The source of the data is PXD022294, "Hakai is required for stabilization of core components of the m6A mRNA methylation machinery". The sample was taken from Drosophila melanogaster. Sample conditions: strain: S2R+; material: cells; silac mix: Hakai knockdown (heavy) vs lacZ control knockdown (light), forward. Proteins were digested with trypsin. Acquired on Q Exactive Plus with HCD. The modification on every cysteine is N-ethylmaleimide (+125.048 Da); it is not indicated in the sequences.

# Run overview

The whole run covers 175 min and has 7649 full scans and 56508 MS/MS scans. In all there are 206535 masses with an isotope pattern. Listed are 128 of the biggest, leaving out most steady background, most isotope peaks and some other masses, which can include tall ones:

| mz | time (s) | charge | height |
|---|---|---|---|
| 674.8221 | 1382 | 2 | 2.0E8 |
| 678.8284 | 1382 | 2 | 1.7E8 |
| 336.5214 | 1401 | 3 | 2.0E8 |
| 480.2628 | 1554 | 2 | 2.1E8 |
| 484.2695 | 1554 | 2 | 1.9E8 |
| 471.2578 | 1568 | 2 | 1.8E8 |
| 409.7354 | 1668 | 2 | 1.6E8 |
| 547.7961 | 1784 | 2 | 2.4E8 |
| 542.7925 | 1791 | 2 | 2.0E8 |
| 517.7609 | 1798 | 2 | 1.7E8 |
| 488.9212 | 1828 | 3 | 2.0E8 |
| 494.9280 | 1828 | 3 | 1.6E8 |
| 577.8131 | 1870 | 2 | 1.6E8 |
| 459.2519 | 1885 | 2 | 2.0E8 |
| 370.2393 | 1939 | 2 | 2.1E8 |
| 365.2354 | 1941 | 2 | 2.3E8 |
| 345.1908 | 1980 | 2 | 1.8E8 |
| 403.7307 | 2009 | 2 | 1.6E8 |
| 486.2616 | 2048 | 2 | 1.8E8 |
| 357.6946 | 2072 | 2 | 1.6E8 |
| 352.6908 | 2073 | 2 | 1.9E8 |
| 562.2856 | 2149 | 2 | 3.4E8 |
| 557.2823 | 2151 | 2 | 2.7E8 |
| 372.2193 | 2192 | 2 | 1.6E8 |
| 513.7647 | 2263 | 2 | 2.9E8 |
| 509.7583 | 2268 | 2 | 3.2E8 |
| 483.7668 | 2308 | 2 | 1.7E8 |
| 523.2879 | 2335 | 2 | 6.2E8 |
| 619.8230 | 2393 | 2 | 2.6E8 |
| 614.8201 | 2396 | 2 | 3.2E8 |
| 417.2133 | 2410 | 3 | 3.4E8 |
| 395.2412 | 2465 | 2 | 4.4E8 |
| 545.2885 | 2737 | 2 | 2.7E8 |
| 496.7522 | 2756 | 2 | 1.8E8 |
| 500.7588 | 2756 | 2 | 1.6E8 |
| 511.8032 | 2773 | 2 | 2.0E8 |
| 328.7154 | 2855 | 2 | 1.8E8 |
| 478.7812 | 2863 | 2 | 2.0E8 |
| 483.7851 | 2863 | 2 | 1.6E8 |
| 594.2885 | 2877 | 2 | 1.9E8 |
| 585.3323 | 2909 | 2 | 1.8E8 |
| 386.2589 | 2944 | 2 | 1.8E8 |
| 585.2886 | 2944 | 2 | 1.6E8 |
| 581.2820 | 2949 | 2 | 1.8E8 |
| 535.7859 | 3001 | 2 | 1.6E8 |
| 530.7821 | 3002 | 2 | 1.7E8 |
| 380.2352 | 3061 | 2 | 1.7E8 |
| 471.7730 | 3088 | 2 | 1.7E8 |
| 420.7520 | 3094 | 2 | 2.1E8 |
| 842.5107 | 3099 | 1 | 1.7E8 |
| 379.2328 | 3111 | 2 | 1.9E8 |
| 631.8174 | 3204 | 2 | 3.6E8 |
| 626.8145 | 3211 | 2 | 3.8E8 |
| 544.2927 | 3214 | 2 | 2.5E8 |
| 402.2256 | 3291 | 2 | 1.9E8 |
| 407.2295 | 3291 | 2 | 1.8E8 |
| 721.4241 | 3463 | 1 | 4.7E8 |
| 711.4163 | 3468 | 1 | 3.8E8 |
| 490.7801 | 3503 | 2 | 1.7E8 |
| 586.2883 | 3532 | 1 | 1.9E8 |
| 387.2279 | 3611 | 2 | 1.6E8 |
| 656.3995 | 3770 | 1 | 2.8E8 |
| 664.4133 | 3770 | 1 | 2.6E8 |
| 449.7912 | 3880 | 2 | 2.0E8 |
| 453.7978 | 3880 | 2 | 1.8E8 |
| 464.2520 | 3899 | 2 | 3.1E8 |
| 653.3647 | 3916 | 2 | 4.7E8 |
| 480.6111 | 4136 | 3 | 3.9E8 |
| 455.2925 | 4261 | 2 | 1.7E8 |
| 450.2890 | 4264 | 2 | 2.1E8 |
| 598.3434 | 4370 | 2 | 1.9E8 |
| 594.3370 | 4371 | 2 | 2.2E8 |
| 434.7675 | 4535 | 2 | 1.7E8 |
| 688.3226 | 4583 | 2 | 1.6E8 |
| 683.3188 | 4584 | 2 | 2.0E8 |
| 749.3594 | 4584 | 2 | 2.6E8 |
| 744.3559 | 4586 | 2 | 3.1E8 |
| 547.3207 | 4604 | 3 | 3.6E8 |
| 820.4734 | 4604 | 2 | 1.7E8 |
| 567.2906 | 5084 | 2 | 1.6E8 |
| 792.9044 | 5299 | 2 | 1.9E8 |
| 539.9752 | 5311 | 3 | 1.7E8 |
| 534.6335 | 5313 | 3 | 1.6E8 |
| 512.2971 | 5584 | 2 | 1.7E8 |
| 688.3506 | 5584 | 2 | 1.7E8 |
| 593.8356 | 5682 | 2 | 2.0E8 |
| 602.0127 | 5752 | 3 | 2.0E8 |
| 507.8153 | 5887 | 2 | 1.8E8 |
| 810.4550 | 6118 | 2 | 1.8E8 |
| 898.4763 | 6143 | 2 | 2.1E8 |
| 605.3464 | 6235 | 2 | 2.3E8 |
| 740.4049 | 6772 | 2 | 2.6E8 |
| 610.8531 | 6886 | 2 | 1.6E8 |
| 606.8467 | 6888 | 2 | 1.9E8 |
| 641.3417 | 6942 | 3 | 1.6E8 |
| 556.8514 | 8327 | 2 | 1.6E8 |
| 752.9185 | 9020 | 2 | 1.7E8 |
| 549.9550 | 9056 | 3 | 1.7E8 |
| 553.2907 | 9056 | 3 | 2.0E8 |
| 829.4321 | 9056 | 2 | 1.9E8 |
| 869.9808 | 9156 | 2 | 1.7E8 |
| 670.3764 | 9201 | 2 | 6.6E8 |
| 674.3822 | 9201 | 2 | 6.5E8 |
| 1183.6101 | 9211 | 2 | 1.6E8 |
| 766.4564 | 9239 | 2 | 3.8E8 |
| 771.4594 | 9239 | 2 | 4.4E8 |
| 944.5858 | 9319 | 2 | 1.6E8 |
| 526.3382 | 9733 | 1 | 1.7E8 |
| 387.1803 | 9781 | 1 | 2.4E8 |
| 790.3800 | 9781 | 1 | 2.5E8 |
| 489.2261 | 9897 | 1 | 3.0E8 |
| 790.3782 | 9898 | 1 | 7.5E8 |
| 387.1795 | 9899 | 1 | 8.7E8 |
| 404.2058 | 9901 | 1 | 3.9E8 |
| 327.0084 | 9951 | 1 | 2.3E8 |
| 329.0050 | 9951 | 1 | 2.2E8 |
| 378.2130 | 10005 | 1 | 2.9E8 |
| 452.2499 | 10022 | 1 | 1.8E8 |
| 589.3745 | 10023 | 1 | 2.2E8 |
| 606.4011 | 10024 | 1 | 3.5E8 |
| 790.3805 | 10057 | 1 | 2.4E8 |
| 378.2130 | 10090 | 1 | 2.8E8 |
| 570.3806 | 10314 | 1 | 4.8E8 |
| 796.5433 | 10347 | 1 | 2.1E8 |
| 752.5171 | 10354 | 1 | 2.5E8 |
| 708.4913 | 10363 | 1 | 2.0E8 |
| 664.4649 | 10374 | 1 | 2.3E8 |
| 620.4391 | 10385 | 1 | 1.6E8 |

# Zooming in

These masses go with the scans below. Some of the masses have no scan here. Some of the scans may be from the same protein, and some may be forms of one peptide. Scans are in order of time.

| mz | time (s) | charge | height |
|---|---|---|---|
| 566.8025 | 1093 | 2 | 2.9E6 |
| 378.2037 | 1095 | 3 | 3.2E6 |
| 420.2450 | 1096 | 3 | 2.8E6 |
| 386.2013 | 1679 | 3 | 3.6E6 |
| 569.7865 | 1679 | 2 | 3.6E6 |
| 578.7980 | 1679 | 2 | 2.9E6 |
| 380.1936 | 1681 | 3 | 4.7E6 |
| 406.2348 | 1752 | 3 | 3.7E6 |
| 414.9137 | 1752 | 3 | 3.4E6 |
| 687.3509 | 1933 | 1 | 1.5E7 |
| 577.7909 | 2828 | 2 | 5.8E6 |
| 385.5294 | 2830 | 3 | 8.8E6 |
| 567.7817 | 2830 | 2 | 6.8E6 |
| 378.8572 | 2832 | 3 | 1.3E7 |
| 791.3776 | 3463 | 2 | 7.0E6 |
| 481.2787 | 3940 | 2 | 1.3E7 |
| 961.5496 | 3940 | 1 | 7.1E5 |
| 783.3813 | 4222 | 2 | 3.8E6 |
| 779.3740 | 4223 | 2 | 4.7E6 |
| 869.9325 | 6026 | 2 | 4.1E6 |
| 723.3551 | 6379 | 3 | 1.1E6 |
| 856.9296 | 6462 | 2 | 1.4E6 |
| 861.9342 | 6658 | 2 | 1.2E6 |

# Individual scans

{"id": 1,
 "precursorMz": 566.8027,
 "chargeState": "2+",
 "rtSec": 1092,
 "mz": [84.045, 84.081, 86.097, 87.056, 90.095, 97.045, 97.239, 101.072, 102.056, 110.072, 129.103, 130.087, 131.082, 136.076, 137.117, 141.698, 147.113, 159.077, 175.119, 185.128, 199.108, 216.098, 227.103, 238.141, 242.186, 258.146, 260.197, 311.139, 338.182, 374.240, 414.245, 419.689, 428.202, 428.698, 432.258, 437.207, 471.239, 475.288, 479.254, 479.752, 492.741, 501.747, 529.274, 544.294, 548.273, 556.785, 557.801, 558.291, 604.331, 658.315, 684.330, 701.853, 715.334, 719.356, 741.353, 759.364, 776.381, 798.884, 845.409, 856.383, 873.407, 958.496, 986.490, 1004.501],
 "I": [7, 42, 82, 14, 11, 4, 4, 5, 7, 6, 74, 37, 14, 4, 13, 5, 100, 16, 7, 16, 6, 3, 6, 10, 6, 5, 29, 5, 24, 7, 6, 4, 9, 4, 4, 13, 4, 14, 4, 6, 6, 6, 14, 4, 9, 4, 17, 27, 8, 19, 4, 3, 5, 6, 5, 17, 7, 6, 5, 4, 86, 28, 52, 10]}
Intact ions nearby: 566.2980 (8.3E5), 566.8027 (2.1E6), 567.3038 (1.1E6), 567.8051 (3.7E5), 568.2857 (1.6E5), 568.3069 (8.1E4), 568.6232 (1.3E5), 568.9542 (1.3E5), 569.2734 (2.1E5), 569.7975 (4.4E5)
Best candidate: SAVRDETNLK
Estimated confidence: secure, 99%
Interpreted peaks: 84.05 is imm(E-H2O) | 84.08 is imm(K-NH3) | 86.10 is imm(L/I) | 87.06 is imm(N) | 102.06 is imm(E) | 129.10 is y1-H2O | 130.09 is y1-NH3 | 131.08 is a2 | 147.11 is y1 | 159.08 is b2 | 216.10 is TN internal | 242.19 is y2-H2O | 258.15 is b3 | 260.20 is y2 | 374.24 is y3 | 414.25 is b4 | 428.20 is b8-H2O++ | 428.70 is b8-NH3++ | 437.21 is b8++ | 475.29 is y4 | 479.25 is y8-NH3++ | 529.27 is b5 | 557.80 is prec-H2O++ | 558.29 is prec-NH3++ | 604.33 is y5 | 658.32 is b6 | 719.36 is y6 | 741.35 is b7-H2O | 759.36 is b7 | 845.41 is a8 | 856.38 is b8-NH3 | 873.41 is b8 | 958.50 is a9 | 986.49 is b9

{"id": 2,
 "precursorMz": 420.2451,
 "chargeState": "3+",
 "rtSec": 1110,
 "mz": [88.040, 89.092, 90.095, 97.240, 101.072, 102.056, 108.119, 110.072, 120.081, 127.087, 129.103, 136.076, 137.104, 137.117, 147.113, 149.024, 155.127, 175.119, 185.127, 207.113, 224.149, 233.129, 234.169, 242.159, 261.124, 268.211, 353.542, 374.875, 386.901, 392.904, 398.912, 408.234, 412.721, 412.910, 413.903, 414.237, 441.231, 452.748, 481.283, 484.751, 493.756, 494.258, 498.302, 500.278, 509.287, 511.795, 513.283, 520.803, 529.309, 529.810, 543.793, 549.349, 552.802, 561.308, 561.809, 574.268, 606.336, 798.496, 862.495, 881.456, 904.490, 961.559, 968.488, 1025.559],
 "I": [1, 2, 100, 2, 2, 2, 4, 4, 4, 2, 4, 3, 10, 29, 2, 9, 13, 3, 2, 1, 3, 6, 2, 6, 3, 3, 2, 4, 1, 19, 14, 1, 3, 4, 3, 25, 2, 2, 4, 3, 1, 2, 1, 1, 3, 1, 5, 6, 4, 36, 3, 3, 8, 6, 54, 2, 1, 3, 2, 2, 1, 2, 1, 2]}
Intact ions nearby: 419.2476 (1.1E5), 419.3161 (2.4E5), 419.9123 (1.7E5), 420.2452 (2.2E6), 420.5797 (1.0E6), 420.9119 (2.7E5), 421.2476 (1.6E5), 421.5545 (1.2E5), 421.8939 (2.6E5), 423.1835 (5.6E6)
Best candidate: K[Label:13C(6)15N(2)]PYM[Oxidation]R[Label:13C(6)15N(4)]PPLSK[Label:13C(6)15N(2)]
Estimated confidence: secure, 99%
Interpreted peaks: 136.08 is imm(Y) | 137.12 is y1-H2O | 155.13 is y1 | 224.15 is y2-H2O | 234.17 is b2 | 242.16 is y2 | 374.88 is y9+++ | 398.91 is prec-CH4SO+++ | 414.24 is prec-H2O+++ | 452.75 is b7++ | 481.28 is y8-CH4SO++ | 500.28 is b8-H2O++ | 509.29 is b8++ | 513.28 is y8++ | 529.81 is y9-CH4SO++ | 543.79 is b9-H2O++ | 549.35 is y5 | 552.80 is b9++ | 561.81 is y9++ | 574.27 is PYM[Oxidation]R[Label:13C(6)15N(4)] internal | 798.50 is y7-CH4SO | 862.50 is y7 | 904.49 is b7 | 961.56 is y8-CH4SO | 1025.56 is y8

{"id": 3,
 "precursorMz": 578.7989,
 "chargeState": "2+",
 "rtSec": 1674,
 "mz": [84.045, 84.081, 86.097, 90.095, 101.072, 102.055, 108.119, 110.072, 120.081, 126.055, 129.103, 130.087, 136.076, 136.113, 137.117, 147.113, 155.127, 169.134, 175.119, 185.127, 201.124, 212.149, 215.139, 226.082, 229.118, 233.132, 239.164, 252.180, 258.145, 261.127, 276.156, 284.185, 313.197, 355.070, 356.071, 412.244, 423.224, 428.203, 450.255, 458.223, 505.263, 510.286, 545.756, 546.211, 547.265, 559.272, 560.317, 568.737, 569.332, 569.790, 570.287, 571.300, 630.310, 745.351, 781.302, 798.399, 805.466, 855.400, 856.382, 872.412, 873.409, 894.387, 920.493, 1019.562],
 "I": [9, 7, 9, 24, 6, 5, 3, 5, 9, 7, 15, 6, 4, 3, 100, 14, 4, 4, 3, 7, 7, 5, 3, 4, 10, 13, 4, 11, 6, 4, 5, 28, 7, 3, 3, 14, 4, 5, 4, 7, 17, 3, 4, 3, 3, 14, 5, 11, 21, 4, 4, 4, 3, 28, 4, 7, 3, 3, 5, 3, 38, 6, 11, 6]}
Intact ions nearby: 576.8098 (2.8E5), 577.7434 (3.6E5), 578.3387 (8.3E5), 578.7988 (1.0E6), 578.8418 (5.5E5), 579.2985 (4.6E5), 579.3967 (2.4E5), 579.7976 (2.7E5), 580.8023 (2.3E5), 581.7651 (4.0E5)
Best candidate: FK[Label:13C(6)15N(2)]QWTGSER[Label:13C(6)15N(4)]
Estimated confidence: secure, 99%
Interpreted peaks: 84.05 is imm(E-H2O) | 101.07 is imm(Q) | 102.06 is imm(E) | 120.08 is imm(F) | 185.13 is y1 | 284.19 is b2 | 412.24 is b3 | 428.20 is y7-H2O++ | 458.22 is y4 | 505.26 is y8++ | 559.27 is y5 | 569.79 is prec-H2O++ | 570.29 is prec-NH3++ | 745.35 is y6 | 855.40 is y7-H2O | 856.38 is y7-NH3 | 873.41 is y7

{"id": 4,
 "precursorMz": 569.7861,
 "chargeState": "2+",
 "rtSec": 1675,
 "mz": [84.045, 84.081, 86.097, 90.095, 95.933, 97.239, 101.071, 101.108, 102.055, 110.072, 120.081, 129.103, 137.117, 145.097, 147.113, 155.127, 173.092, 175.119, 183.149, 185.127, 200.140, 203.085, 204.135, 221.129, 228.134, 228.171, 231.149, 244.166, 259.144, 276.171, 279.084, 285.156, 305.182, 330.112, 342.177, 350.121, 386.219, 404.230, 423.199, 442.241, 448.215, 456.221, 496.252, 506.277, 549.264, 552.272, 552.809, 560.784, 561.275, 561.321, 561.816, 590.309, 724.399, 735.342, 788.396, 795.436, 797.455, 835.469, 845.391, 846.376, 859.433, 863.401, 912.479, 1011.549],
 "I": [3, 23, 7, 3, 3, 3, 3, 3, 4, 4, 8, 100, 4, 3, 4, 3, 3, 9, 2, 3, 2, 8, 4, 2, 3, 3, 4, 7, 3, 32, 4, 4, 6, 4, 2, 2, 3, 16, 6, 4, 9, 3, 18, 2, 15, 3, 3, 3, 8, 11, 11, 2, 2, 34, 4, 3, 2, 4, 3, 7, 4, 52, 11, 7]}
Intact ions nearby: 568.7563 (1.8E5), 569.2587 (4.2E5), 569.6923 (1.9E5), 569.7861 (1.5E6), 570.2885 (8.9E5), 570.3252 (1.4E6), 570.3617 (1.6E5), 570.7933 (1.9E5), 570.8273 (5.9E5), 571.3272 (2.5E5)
Best candidate: FKQWTGSER
Estimated confidence: secure, 99%
Interpreted peaks: 84.05 is imm(E-H2O) | 84.08 is imm(K-NH3) | 101.07 is imm(Q) | 101.11 is imm(K) | 102.06 is imm(E) | 120.08 is imm(F) | 175.12 is y1 | 259.14 is b2-NH3 | 276.17 is b2 | 386.22 is b3-H2O | 404.23 is b3 | 423.20 is y7-H2O++ | 448.22 is y4 | 496.25 is y8++ | 549.26 is y5 | 560.78 is prec-H2O++ | 561.28 is prec-NH3++ | 590.31 is b4 | 735.34 is y6 | 845.39 is y7-H2O | 846.38 is y7-NH3 | 863.40 is y7
Probably co-isolated: KVDELLHTGK, 2+, precursor 570.33. Ions: 147.11 is y1 | 204.14 is y2 | 228.17 is b2 | 305.18 is y3 | 442.24 is y4 | 797.46 is y7 | 835.47 is b7 | 912.48 is y8 | 1011.55 is y9

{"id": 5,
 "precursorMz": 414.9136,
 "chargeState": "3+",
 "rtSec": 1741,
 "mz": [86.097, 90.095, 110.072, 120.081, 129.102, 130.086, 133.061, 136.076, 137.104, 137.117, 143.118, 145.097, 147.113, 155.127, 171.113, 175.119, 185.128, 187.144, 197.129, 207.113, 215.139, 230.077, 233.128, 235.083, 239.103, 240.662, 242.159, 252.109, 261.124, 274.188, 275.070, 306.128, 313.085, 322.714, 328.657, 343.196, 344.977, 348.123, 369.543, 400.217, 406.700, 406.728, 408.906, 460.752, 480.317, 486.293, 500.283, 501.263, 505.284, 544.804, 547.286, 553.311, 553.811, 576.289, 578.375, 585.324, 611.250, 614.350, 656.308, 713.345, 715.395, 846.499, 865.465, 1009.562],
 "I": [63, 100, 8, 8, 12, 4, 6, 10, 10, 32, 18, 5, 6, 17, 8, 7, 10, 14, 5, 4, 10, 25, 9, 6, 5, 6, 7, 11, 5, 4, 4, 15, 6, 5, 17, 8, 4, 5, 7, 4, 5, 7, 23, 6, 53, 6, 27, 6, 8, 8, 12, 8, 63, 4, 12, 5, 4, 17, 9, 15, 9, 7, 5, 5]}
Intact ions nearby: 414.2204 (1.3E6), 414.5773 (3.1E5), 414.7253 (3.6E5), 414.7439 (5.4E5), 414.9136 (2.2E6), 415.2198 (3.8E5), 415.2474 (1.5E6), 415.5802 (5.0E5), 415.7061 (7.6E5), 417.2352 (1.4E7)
Compared with scan 2, this peptide measures about 15.99 Da lighter. Recurring here: scan 2's y1 and y2. Shifted by that mass, divided by the ion's charge: that scan's b9++ to 544.80, y7 to 846.50, y8 to 1009.56, y8++ to 505.28, y9++ to 553.81.
Best candidate: K[Label:13C(6)15N(2)]PYMR[Label:13C(6)15N(4)]PPLSK[Label:13C(6)15N(2)]
Estimated confidence: secure, 99%
Interpreted peaks: 86.10 is imm(L/I) | 136.08 is imm(Y) | 137.12 is y1-H2O | 155.13 is y1 | 242.16 is y2 | 369.54 is y9+++ | 408.91 is prec-H2O+++ | 505.28 is y8++ | 544.80 is b9++ | 553.81 is y9++ | 846.50 is y7 | 1009.56 is y8

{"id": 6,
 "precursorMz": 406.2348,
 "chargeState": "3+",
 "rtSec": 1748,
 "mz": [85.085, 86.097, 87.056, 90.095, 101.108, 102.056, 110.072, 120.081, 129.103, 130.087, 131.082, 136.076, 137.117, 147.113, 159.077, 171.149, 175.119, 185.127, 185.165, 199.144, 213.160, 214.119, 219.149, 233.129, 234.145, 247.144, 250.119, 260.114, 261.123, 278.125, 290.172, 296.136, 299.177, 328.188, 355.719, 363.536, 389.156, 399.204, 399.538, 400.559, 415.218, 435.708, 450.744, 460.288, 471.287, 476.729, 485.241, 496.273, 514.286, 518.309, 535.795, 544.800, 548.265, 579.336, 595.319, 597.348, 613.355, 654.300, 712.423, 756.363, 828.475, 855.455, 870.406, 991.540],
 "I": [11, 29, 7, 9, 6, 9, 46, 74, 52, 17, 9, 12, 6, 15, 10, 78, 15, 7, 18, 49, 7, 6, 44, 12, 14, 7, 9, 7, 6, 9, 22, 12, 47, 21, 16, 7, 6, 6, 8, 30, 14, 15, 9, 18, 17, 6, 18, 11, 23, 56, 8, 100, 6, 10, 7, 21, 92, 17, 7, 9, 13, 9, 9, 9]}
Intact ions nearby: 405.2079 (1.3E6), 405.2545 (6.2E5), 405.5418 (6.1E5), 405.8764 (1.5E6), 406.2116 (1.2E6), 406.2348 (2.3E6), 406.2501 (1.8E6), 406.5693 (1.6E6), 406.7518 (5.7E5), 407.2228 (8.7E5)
Best candidate: KPYMRPPLSK
Estimated confidence: secure, 98%
Interpreted peaks: 86.10 is imm(L/I) | 101.11 is a1 | 129.10 is y1-H2O | 130.09 is y1-NH3 | 136.08 is imm(Y) | 147.11 is y1 | 234.15 is y2 | 363.54 is y9+++ | 400.56 is prec-NH3+++ | 496.27 is y8++ | 535.80 is b9++ | 544.80 is y9++ | 548.27 is PYMR internal | 828.48 is y7 | 991.54 is y8

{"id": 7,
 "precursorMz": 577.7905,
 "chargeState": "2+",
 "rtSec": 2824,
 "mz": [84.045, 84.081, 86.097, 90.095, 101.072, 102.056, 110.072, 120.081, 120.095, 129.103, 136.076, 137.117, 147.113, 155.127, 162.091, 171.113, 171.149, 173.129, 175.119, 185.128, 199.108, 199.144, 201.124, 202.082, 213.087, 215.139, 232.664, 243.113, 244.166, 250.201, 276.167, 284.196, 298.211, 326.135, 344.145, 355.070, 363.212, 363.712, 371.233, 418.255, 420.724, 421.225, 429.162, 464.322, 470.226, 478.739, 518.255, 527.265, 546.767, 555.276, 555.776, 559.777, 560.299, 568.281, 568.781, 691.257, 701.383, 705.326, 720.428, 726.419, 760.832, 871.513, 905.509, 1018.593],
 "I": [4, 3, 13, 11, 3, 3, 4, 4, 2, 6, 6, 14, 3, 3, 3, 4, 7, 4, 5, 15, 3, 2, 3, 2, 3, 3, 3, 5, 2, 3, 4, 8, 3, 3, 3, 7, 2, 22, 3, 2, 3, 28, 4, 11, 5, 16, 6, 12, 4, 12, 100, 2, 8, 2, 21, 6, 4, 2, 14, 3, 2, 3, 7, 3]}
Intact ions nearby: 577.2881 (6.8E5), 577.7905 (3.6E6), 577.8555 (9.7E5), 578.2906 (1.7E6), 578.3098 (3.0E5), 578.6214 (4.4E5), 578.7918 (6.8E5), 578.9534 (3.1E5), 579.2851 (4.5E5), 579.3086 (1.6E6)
Best candidate: TPDDFDR[Label:13C(6)15N(4)]LR[Label:13C(6)15N(4)]
Estimated confidence: secure, 99%
Interpreted peaks: 86.10 is imm(L/I) | 120.08 is imm(F) | 171.11 is a2 | 185.13 is y1 | 199.11 is b2 | 298.21 is y2 | 363.71 is y5++ | 421.23 is y6++ | 429.16 is b4 | 464.32 is y3 | 470.23 is y7-NH3++ | 478.74 is y7++ | 518.26 is y8-H2O++ | 527.27 is y8++ | 568.78 is prec-H2O++ | 691.26 is b6 | 726.42 is y5

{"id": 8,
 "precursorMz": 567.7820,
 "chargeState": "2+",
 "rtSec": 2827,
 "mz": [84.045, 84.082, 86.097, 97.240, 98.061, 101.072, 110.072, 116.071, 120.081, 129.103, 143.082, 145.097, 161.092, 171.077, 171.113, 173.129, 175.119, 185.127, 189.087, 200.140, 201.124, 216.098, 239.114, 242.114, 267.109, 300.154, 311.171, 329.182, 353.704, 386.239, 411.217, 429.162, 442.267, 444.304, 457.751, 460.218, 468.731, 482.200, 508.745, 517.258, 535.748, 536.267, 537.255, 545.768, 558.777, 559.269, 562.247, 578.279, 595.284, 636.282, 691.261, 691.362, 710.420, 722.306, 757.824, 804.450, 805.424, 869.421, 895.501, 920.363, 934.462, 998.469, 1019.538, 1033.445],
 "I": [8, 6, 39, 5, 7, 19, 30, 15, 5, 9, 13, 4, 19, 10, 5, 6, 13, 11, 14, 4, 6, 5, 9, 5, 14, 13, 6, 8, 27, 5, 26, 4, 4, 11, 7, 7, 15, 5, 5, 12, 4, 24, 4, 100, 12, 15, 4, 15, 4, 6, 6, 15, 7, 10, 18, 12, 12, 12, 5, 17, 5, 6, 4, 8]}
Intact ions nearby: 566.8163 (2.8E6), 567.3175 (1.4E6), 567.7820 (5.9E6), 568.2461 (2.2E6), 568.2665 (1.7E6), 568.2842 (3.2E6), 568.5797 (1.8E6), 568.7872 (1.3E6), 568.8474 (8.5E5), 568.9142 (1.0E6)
Compared with scan 7, this peptide measures about 20.02 Da lighter. Shared peaks include that scan's b4 and b6. Shifted by that mass, divided by the ion's charge: that scan's y3 to 444.30, y5++ to 353.70, y6++ to 411.22, y7++ to 468.73, y8++ to 517.26.
Best candidate: TPDDFDRLR
Estimated confidence: secure, 99%
Interpreted peaks: 86.10 is imm(L/I) | 120.08 is imm(F) | 171.11 is a2 | 175.12 is y1 | 353.70 is y5++ | 411.22 is y6++ | 429.16 is b4 | 444.30 is y3 | 460.22 is y7-NH3++ | 468.73 is y7++ | 508.75 is y8-NH3++ | 517.26 is y8++ | 558.78 is prec-H2O++ | 559.27 is prec-NH3++ | 691.26 is b6
Probably co-isolated: LSQLLTSNEK, 2+, precursor 566.82. Ions: 201.12 is b2 | 329.18 is b3 | 442.27 is b4 | 578.28 is y5 | 691.36 is y6 | 804.45 is y7 | 1019.54 is y9

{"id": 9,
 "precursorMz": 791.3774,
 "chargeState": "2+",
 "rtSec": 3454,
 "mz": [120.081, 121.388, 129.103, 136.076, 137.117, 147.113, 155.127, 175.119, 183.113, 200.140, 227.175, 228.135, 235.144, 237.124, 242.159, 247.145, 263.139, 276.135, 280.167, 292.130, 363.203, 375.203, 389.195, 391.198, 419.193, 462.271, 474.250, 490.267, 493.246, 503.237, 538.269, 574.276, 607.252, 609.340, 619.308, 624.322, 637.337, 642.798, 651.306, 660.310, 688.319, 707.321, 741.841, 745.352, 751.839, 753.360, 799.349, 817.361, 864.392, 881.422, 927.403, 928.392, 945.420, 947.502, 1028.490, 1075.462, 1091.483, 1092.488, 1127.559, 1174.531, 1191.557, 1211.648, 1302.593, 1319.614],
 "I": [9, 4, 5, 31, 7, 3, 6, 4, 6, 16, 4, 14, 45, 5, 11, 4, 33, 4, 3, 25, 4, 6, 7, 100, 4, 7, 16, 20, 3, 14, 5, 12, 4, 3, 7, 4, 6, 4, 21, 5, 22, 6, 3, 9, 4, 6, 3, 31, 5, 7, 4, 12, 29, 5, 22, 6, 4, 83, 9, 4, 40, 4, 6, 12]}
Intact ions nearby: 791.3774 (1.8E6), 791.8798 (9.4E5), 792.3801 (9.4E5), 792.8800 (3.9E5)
Best candidate: VYQVFQENANM[Oxidation]SK[Label:13C(6)15N(2)]
Estimated confidence: secure, 99%
Interpreted peaks: 120.08 is imm(F) | 136.08 is imm(Y) | 137.12 is y1-H2O | 155.13 is y1 | 200.14 is QV-CO internal | 228.14 is QV internal | 235.14 is a2 | 242.16 is y2 | 247.15 is VF internal | 263.14 is b2 | 276.14 is FQ internal | 292.13 is YQ internal | 363.20 is a3 | 375.20 is QVF internal | 389.20 is y3 | 391.20 is b3 | 462.27 is a4 | 490.27 is b4 | 503.24 is y4 | 538.27 is YQVF internal | 574.28 is y5 | 609.34 is a5 | 624.32 is y6-CH4SO | 637.34 is b5 | 651.31 is y11-H2O++ | 660.31 is y11++ | 688.32 is y6 | 741.84 is y12++ | 753.36 is y7-CH4SO | 799.35 is y7-H2O | 817.36 is y7 | 881.42 is y8-CH4SO | 927.40 is y8-H2O | 928.39 is y8-NH3 | 945.42 is y8 | 1028.49 is y9-CH4SO | 1075.46 is y9-NH3 | 1092.49 is y9 | 1127.56 is y10-CH4SO | 1174.53 is y10-NH3 | 1191.56 is y10 | 1302.59 is y11-NH3 | 1319.61 is y11

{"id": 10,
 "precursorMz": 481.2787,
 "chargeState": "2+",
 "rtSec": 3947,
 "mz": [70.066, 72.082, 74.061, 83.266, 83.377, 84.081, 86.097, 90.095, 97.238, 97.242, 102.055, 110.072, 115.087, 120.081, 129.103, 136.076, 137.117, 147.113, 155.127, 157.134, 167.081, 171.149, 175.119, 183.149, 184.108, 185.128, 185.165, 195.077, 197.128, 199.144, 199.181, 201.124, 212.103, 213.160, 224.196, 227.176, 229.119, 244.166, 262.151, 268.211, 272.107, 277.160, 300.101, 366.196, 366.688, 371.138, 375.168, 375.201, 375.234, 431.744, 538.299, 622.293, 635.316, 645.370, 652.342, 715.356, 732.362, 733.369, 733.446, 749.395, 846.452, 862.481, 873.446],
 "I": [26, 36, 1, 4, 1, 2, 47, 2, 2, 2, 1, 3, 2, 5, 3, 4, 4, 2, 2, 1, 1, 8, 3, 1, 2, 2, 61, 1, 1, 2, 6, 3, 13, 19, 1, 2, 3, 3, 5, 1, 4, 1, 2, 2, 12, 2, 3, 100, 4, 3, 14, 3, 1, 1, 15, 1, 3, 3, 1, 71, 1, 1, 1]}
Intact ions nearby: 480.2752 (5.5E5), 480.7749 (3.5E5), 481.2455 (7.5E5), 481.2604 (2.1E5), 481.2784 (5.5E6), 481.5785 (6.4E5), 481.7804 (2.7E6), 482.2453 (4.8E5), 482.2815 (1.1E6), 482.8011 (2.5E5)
Best candidate: VLPNYLSR
Estimated confidence: secure, 99%
Interpreted peaks: 70.07 is imm(P) | 72.08 is imm(V) | 86.10 is imm(L/I) | 136.08 is imm(Y) | 175.12 is y1 | 184.11 is PN-CO internal | 185.17 is a2 | 201.12 is LS internal | 212.10 is PN internal | 213.16 is b2 | 262.15 is y2 | 366.20 is y6-H2O++ | 366.69 is y6-NH3++ | 375.17 is PNY internal | 375.20 is y6++ | 375.23 is y3 | 431.74 is y7++ | 538.30 is y4 | 635.32 is y5-NH3 | 652.34 is y5 | 732.36 is y6-NH3 | 749.40 is y6 | 862.48 is y7

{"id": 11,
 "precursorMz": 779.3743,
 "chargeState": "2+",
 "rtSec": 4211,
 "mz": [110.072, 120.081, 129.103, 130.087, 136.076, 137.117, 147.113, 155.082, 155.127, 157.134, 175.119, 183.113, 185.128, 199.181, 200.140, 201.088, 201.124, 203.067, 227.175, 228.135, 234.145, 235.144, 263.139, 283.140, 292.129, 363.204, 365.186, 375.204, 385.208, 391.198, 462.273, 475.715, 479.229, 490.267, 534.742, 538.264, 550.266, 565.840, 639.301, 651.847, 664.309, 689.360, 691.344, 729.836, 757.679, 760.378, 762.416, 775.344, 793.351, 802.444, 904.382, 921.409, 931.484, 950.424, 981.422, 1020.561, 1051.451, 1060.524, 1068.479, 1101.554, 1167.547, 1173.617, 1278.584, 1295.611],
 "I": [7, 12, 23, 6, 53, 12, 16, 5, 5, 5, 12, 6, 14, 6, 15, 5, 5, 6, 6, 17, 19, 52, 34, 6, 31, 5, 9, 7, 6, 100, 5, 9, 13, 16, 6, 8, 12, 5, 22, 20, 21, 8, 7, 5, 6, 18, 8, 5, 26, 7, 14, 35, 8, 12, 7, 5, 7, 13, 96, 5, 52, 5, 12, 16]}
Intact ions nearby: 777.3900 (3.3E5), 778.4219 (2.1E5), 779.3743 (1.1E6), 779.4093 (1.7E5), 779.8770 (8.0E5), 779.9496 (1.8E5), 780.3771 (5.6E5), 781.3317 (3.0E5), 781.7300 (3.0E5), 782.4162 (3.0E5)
Relative to scan 9, this peptide measures about 24.01 Da lighter. The peaks in common include scan 9's b2, b3 and b4. Moved by the same mass: that scan's y3 to 365.19, y4 to 479.23, y5 to 550.27, y6 to 664.31, y7 to 793.35.
Best candidate: VYQVFQENANMSK
Estimated confidence: secure, 99%
Interpreted peaks: 120.08 is imm(F) | 129.10 is y1-H2O | 130.09 is y1-NH3 | 136.08 is imm(Y) | 147.11 is y1 | 200.14 is QV-CO internal | 228.14 is QV internal | 234.15 is y2 | 235.14 is a2 | 263.14 is b2 | 292.13 is YQ internal | 363.20 is a3 | 365.19 is y3 | 375.20 is QVF internal | 391.20 is b3 | 462.27 is a4 | 479.23 is y4 | 490.27 is b4 | 534.74 is y9++ | 538.26 is YQVF internal | 550.27 is y5 | 639.30 is y11-H2O++ | 664.31 is y6 | 729.84 is y12++ | 775.34 is y7-H2O | 793.35 is y7 | 904.38 is y8-NH3 | 921.41 is y8 | 1051.45 is y9-NH3 | 1068.48 is y9 | 1167.55 is y10 | 1278.58 is y11-NH3 | 1295.61 is y11

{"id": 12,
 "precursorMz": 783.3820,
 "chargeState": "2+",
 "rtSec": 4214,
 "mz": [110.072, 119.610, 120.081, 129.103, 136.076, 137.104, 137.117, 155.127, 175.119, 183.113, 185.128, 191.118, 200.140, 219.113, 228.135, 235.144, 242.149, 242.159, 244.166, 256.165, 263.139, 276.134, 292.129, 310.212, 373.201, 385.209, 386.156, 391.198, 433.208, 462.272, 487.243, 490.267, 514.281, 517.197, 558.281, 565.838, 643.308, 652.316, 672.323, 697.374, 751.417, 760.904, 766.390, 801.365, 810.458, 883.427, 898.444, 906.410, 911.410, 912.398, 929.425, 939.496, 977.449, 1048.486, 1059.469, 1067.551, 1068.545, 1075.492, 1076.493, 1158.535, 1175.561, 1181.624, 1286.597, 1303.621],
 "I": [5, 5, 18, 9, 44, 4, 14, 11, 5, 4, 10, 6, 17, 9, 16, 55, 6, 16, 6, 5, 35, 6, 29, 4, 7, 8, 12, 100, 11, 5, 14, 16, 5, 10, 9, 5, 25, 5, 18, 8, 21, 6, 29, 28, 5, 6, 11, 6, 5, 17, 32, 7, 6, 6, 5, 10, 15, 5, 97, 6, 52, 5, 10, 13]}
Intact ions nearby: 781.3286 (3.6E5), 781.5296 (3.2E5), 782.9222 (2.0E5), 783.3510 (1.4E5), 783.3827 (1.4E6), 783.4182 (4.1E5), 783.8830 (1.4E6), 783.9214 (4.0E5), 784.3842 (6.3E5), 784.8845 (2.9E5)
Relative to scan 11, this peptide measures about 8.02 Da heavier. The peaks in common include that scan's b2, b3 and b4. Moved by the same mass: scan 11's y1 to 155.13, y2 to 242.16, y3 to 373.20, y4 to 487.24, y5 to 558.28.
Best candidate: VYQVFQENANMSK[Label:13C(6)15N(2)]
Estimated confidence: secure, 99%
Interpreted peaks: 120.08 is imm(F) | 136.08 is imm(Y) | 137.12 is y1-H2O | 155.13 is y1 | 200.14 is QV-CO internal | 228.14 is QV internal | 235.14 is a2 | 242.16 is y2 | 263.14 is b2 | 276.13 is FQ internal | 292.13 is YQ internal | 373.20 is y3 | 391.20 is b3 | 462.27 is a4 | 487.24 is y4 | 490.27 is b4 | 558.28 is y5 | 643.31 is y11-H2O++ | 652.32 is y11++ | 672.32 is y6 | 801.37 is y7 | 911.41 is y8-H2O | 912.40 is y8-NH3 | 929.43 is y8 | 1059.47 is y9-NH3 | 1076.49 is y9 | 1158.54 is y10-NH3 | 1175.56 is y10 | 1286.60 is y11-NH3 | 1303.62 is y11

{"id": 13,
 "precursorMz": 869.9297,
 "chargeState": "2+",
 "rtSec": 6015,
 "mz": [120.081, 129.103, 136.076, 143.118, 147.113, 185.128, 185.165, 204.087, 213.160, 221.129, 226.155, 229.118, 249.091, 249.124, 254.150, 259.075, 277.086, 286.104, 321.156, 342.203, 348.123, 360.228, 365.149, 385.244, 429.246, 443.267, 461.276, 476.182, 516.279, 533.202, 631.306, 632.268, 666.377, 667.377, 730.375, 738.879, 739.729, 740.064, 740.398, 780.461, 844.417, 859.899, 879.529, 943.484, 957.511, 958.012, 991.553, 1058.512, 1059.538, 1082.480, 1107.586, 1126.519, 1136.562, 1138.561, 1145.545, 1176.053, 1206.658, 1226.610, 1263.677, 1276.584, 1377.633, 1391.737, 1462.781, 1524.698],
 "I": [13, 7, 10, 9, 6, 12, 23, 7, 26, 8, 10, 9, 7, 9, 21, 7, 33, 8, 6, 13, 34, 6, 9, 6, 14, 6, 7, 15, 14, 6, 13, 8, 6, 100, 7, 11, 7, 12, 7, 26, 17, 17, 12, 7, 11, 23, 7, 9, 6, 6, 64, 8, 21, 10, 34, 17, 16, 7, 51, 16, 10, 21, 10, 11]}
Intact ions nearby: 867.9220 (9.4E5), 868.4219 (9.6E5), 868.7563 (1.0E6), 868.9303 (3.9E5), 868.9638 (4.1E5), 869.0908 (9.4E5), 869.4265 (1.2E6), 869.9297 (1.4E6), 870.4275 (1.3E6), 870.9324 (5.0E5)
Best candidate: M[Oxidation]EAQGVCVIPNASIR[Label:13C(6)15N(4)]
Estimated confidence: secure, 99%
Interpreted peaks: 185.13 is y1 | 185.17 is VI-CO internal | 213.16 is VI internal | 249.09 is a2 | 259.08 is b2-H2O | 277.09 is b2 | 348.12 is b3 | 385.24 is y3 | 476.18 is b4 | 533.20 is b5 | 632.27 is b6 | 667.38 is y6 | 780.46 is y7 | 879.53 is y8 | 1107.59 is y9 | 1206.66 is y10 | 1263.68 is y11 | 1391.74 is y12 | 1462.78 is y13

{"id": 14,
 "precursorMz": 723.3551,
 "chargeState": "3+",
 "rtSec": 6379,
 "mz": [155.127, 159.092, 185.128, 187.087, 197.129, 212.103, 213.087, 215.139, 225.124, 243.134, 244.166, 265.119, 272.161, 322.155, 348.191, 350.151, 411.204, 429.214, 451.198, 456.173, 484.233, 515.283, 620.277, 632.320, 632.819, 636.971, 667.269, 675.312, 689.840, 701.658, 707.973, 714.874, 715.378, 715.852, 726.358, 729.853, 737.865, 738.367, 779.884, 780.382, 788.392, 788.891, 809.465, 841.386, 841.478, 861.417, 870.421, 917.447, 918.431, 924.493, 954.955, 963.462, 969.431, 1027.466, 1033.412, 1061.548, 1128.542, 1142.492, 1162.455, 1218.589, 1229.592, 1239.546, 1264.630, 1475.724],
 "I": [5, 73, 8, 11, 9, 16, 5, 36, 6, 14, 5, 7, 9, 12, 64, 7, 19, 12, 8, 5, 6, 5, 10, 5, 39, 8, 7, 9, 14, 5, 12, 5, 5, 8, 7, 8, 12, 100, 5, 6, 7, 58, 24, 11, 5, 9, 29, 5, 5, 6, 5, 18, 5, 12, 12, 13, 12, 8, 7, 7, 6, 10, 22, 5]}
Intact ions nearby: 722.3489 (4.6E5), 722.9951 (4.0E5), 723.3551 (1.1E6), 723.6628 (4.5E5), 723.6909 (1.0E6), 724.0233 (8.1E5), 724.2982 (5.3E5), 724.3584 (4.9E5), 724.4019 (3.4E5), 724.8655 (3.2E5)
Best candidate: ELWYTPNPNEDPIK[Label:13C(6)15N(2)]DYR[Label:13C(6)15N(4)]
Estimated confidence: secure, 99%
Interpreted peaks: 159.09 is imm(W) | 185.13 is y1 | 212.10 is PN internal | 213.09 is DP internal | 215.14 is a2 | 225.12 is b2-H2O | 243.13 is b2 | 265.12 is YT internal | 322.16 is WY-CO internal | 348.19 is y2 | 350.15 is WY internal | 411.20 is b3-H2O | 429.21 is b3 | 451.20 is WYT internal | 456.17 is PNED internal | 632.82 is y10++ | 667.27 is PNPNED internal | 675.31 is b5-H2O | 689.84 is y11++ | 729.85 is y12-NH3++ | 738.37 is y12++ | 779.88 is y13-H2O++ | 780.38 is y13-NH3++ | 788.89 is y13++ | 809.47 is y6 | 861.42 is y14-H2O++ | 870.42 is y14++ | 924.49 is y7 | 954.96 is y15-NH3++ | 963.46 is y15++ | 1264.63 is y10 | 1475.72 is y12

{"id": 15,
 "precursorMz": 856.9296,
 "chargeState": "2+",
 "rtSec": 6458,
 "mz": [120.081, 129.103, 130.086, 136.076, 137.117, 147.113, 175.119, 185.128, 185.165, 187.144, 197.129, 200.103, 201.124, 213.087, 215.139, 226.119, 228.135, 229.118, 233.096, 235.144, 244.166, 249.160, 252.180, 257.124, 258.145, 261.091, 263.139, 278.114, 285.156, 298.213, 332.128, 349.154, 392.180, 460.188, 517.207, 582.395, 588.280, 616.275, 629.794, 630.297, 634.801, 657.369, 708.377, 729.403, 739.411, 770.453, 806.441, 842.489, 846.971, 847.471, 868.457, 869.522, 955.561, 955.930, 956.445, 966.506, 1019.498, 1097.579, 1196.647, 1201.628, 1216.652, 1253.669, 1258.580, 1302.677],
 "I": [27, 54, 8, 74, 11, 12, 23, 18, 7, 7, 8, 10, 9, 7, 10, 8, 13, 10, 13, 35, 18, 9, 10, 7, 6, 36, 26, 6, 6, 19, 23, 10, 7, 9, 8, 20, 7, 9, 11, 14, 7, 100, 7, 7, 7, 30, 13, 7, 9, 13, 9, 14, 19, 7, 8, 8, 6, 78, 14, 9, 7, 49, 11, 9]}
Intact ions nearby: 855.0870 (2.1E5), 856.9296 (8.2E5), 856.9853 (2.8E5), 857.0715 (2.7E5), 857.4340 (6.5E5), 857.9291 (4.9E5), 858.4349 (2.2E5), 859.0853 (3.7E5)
Best candidate: MEAQGVCVIPNASIR
Estimated confidence: secure, 99%
Interpreted peaks: 175.12 is y1 | 233.10 is a2 | 257.12 is AQG internal | 261.09 is b2 | 285.16 is QGV internal | 332.13 is b3 | 460.19 is b4 | 517.21 is b5 | 588.28 is a6 | 616.28 is b6 | 657.37 is y6 | 770.45 is y7 | 869.52 is y8 | 1097.58 is y9 | 1196.65 is y10 | 1253.67 is y11

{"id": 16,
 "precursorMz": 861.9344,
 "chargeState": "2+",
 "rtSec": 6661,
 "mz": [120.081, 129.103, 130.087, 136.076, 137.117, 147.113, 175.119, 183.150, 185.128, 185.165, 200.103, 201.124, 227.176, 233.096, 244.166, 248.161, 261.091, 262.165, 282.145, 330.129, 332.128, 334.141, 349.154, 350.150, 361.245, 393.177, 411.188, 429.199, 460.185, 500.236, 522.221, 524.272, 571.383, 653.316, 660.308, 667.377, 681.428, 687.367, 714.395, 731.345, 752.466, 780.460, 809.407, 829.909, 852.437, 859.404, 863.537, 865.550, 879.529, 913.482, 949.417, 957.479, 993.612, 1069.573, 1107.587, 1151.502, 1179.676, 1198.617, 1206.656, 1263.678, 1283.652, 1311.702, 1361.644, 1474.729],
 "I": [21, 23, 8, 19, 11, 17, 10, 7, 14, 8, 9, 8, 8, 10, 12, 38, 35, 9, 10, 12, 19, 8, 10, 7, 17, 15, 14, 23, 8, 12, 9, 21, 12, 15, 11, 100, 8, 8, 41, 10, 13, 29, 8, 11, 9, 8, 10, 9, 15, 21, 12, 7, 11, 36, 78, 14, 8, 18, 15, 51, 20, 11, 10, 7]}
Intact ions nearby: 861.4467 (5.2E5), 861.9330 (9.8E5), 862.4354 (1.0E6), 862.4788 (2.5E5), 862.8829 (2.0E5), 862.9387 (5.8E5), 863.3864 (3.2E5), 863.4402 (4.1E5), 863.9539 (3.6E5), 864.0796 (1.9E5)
Relative to scan 15, this peptide measures about 10.01 Da heavier. Shared peaks include that scan's b2, b3 and b4. Moved by the same mass: that scan's y1 to 185.13, y6 to 667.38, y7 to 780.46, y8 to 879.53, y9 to 1107.59.
Best candidate: MEAQGVCVIPNASIR[Label:13C(6)15N(4)]
Estimated confidence: secure, 99%
Interpreted peaks: 185.13 is y1 | 233.10 is a2 | 261.09 is b2 | 332.13 is b3 | 460.19 is b4 | 667.38 is y6 | 687.37 is y12-H2O++ | 780.46 is y7 | 879.53 is y8 | 1107.59 is y9 | 1206.66 is y10 | 1263.68 is y11

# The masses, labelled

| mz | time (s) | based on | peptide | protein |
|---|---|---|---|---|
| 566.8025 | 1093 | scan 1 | SAVRDETNLK | AIF |
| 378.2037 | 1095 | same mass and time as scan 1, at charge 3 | SAVRDETNLK | AIF |
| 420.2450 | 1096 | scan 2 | K[Label:13C(6)15N(2)]PYM[Oxidation]R[Label:13C(6)15N(4)]PPLSK[Label:13C(6)15N(2)] | AIF |
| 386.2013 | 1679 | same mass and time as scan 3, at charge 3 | FK[Label:13C(6)15N(2)]QWTGSER[Label:13C(6)15N(4)] | AIF |
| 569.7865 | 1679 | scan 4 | FKQWTGSER | AIF |
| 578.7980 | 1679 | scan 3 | FK[Label:13C(6)15N(2)]QWTGSER[Label:13C(6)15N(4)] | AIF |
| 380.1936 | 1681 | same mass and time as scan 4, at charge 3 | FKQWTGSER | AIF |
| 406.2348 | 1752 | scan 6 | KPYMRPPLSK | AIF |
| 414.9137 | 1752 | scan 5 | K[Label:13C(6)15N(2)]PYMR[Label:13C(6)15N(4)]PPLSK[Label:13C(6)15N(2)] | AIF |
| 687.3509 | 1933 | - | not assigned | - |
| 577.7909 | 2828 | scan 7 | TPDDFDR[Label:13C(6)15N(4)]LR[Label:13C(6)15N(4)] | AIF |
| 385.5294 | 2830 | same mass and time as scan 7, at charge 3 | TPDDFDR[Label:13C(6)15N(4)]LR[Label:13C(6)15N(4)] | AIF |
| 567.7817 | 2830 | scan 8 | TPDDFDRLR | AIF |
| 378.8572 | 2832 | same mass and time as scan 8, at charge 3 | TPDDFDRLR | AIF |
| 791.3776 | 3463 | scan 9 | VYQVFQENANM[Oxidation]SK[Label:13C(6)15N(2)] | AIF |
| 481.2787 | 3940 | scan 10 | VLPNYLSR | AIF |
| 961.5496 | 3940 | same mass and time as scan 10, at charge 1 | VLPNYLSR | AIF |
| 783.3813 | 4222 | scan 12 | VYQVFQENANMSK[Label:13C(6)15N(2)] | AIF |
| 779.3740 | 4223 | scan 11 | VYQVFQENANMSK | AIF |
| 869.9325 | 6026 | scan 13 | M[Oxidation]EAQGVCVIPNASIR[Label:13C(6)15N(4)] | AIF |
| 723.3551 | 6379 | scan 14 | ELWYTPNPNEDPIK[Label:13C(6)15N(2)]DYR[Label:13C(6)15N(4)] | AIF |
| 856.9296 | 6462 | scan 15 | MEAQGVCVIPNASIR | AIF |
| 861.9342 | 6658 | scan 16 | MEAQGVCVIPNASIR[Label:13C(6)15N(4)] | AIF |

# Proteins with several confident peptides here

- Scans 1, 2, 3, 4, 5, 6, 7, 8, 9, 10, 11, 12, 13, 14, 15 and 16: 8 peptides of Putative apoptosis-inducing factor 1, mitochondrial (AIF, Q9VQ79). These scans cover residues 291-326, 411-419, 456-476 and 482-506 of its 739 residues.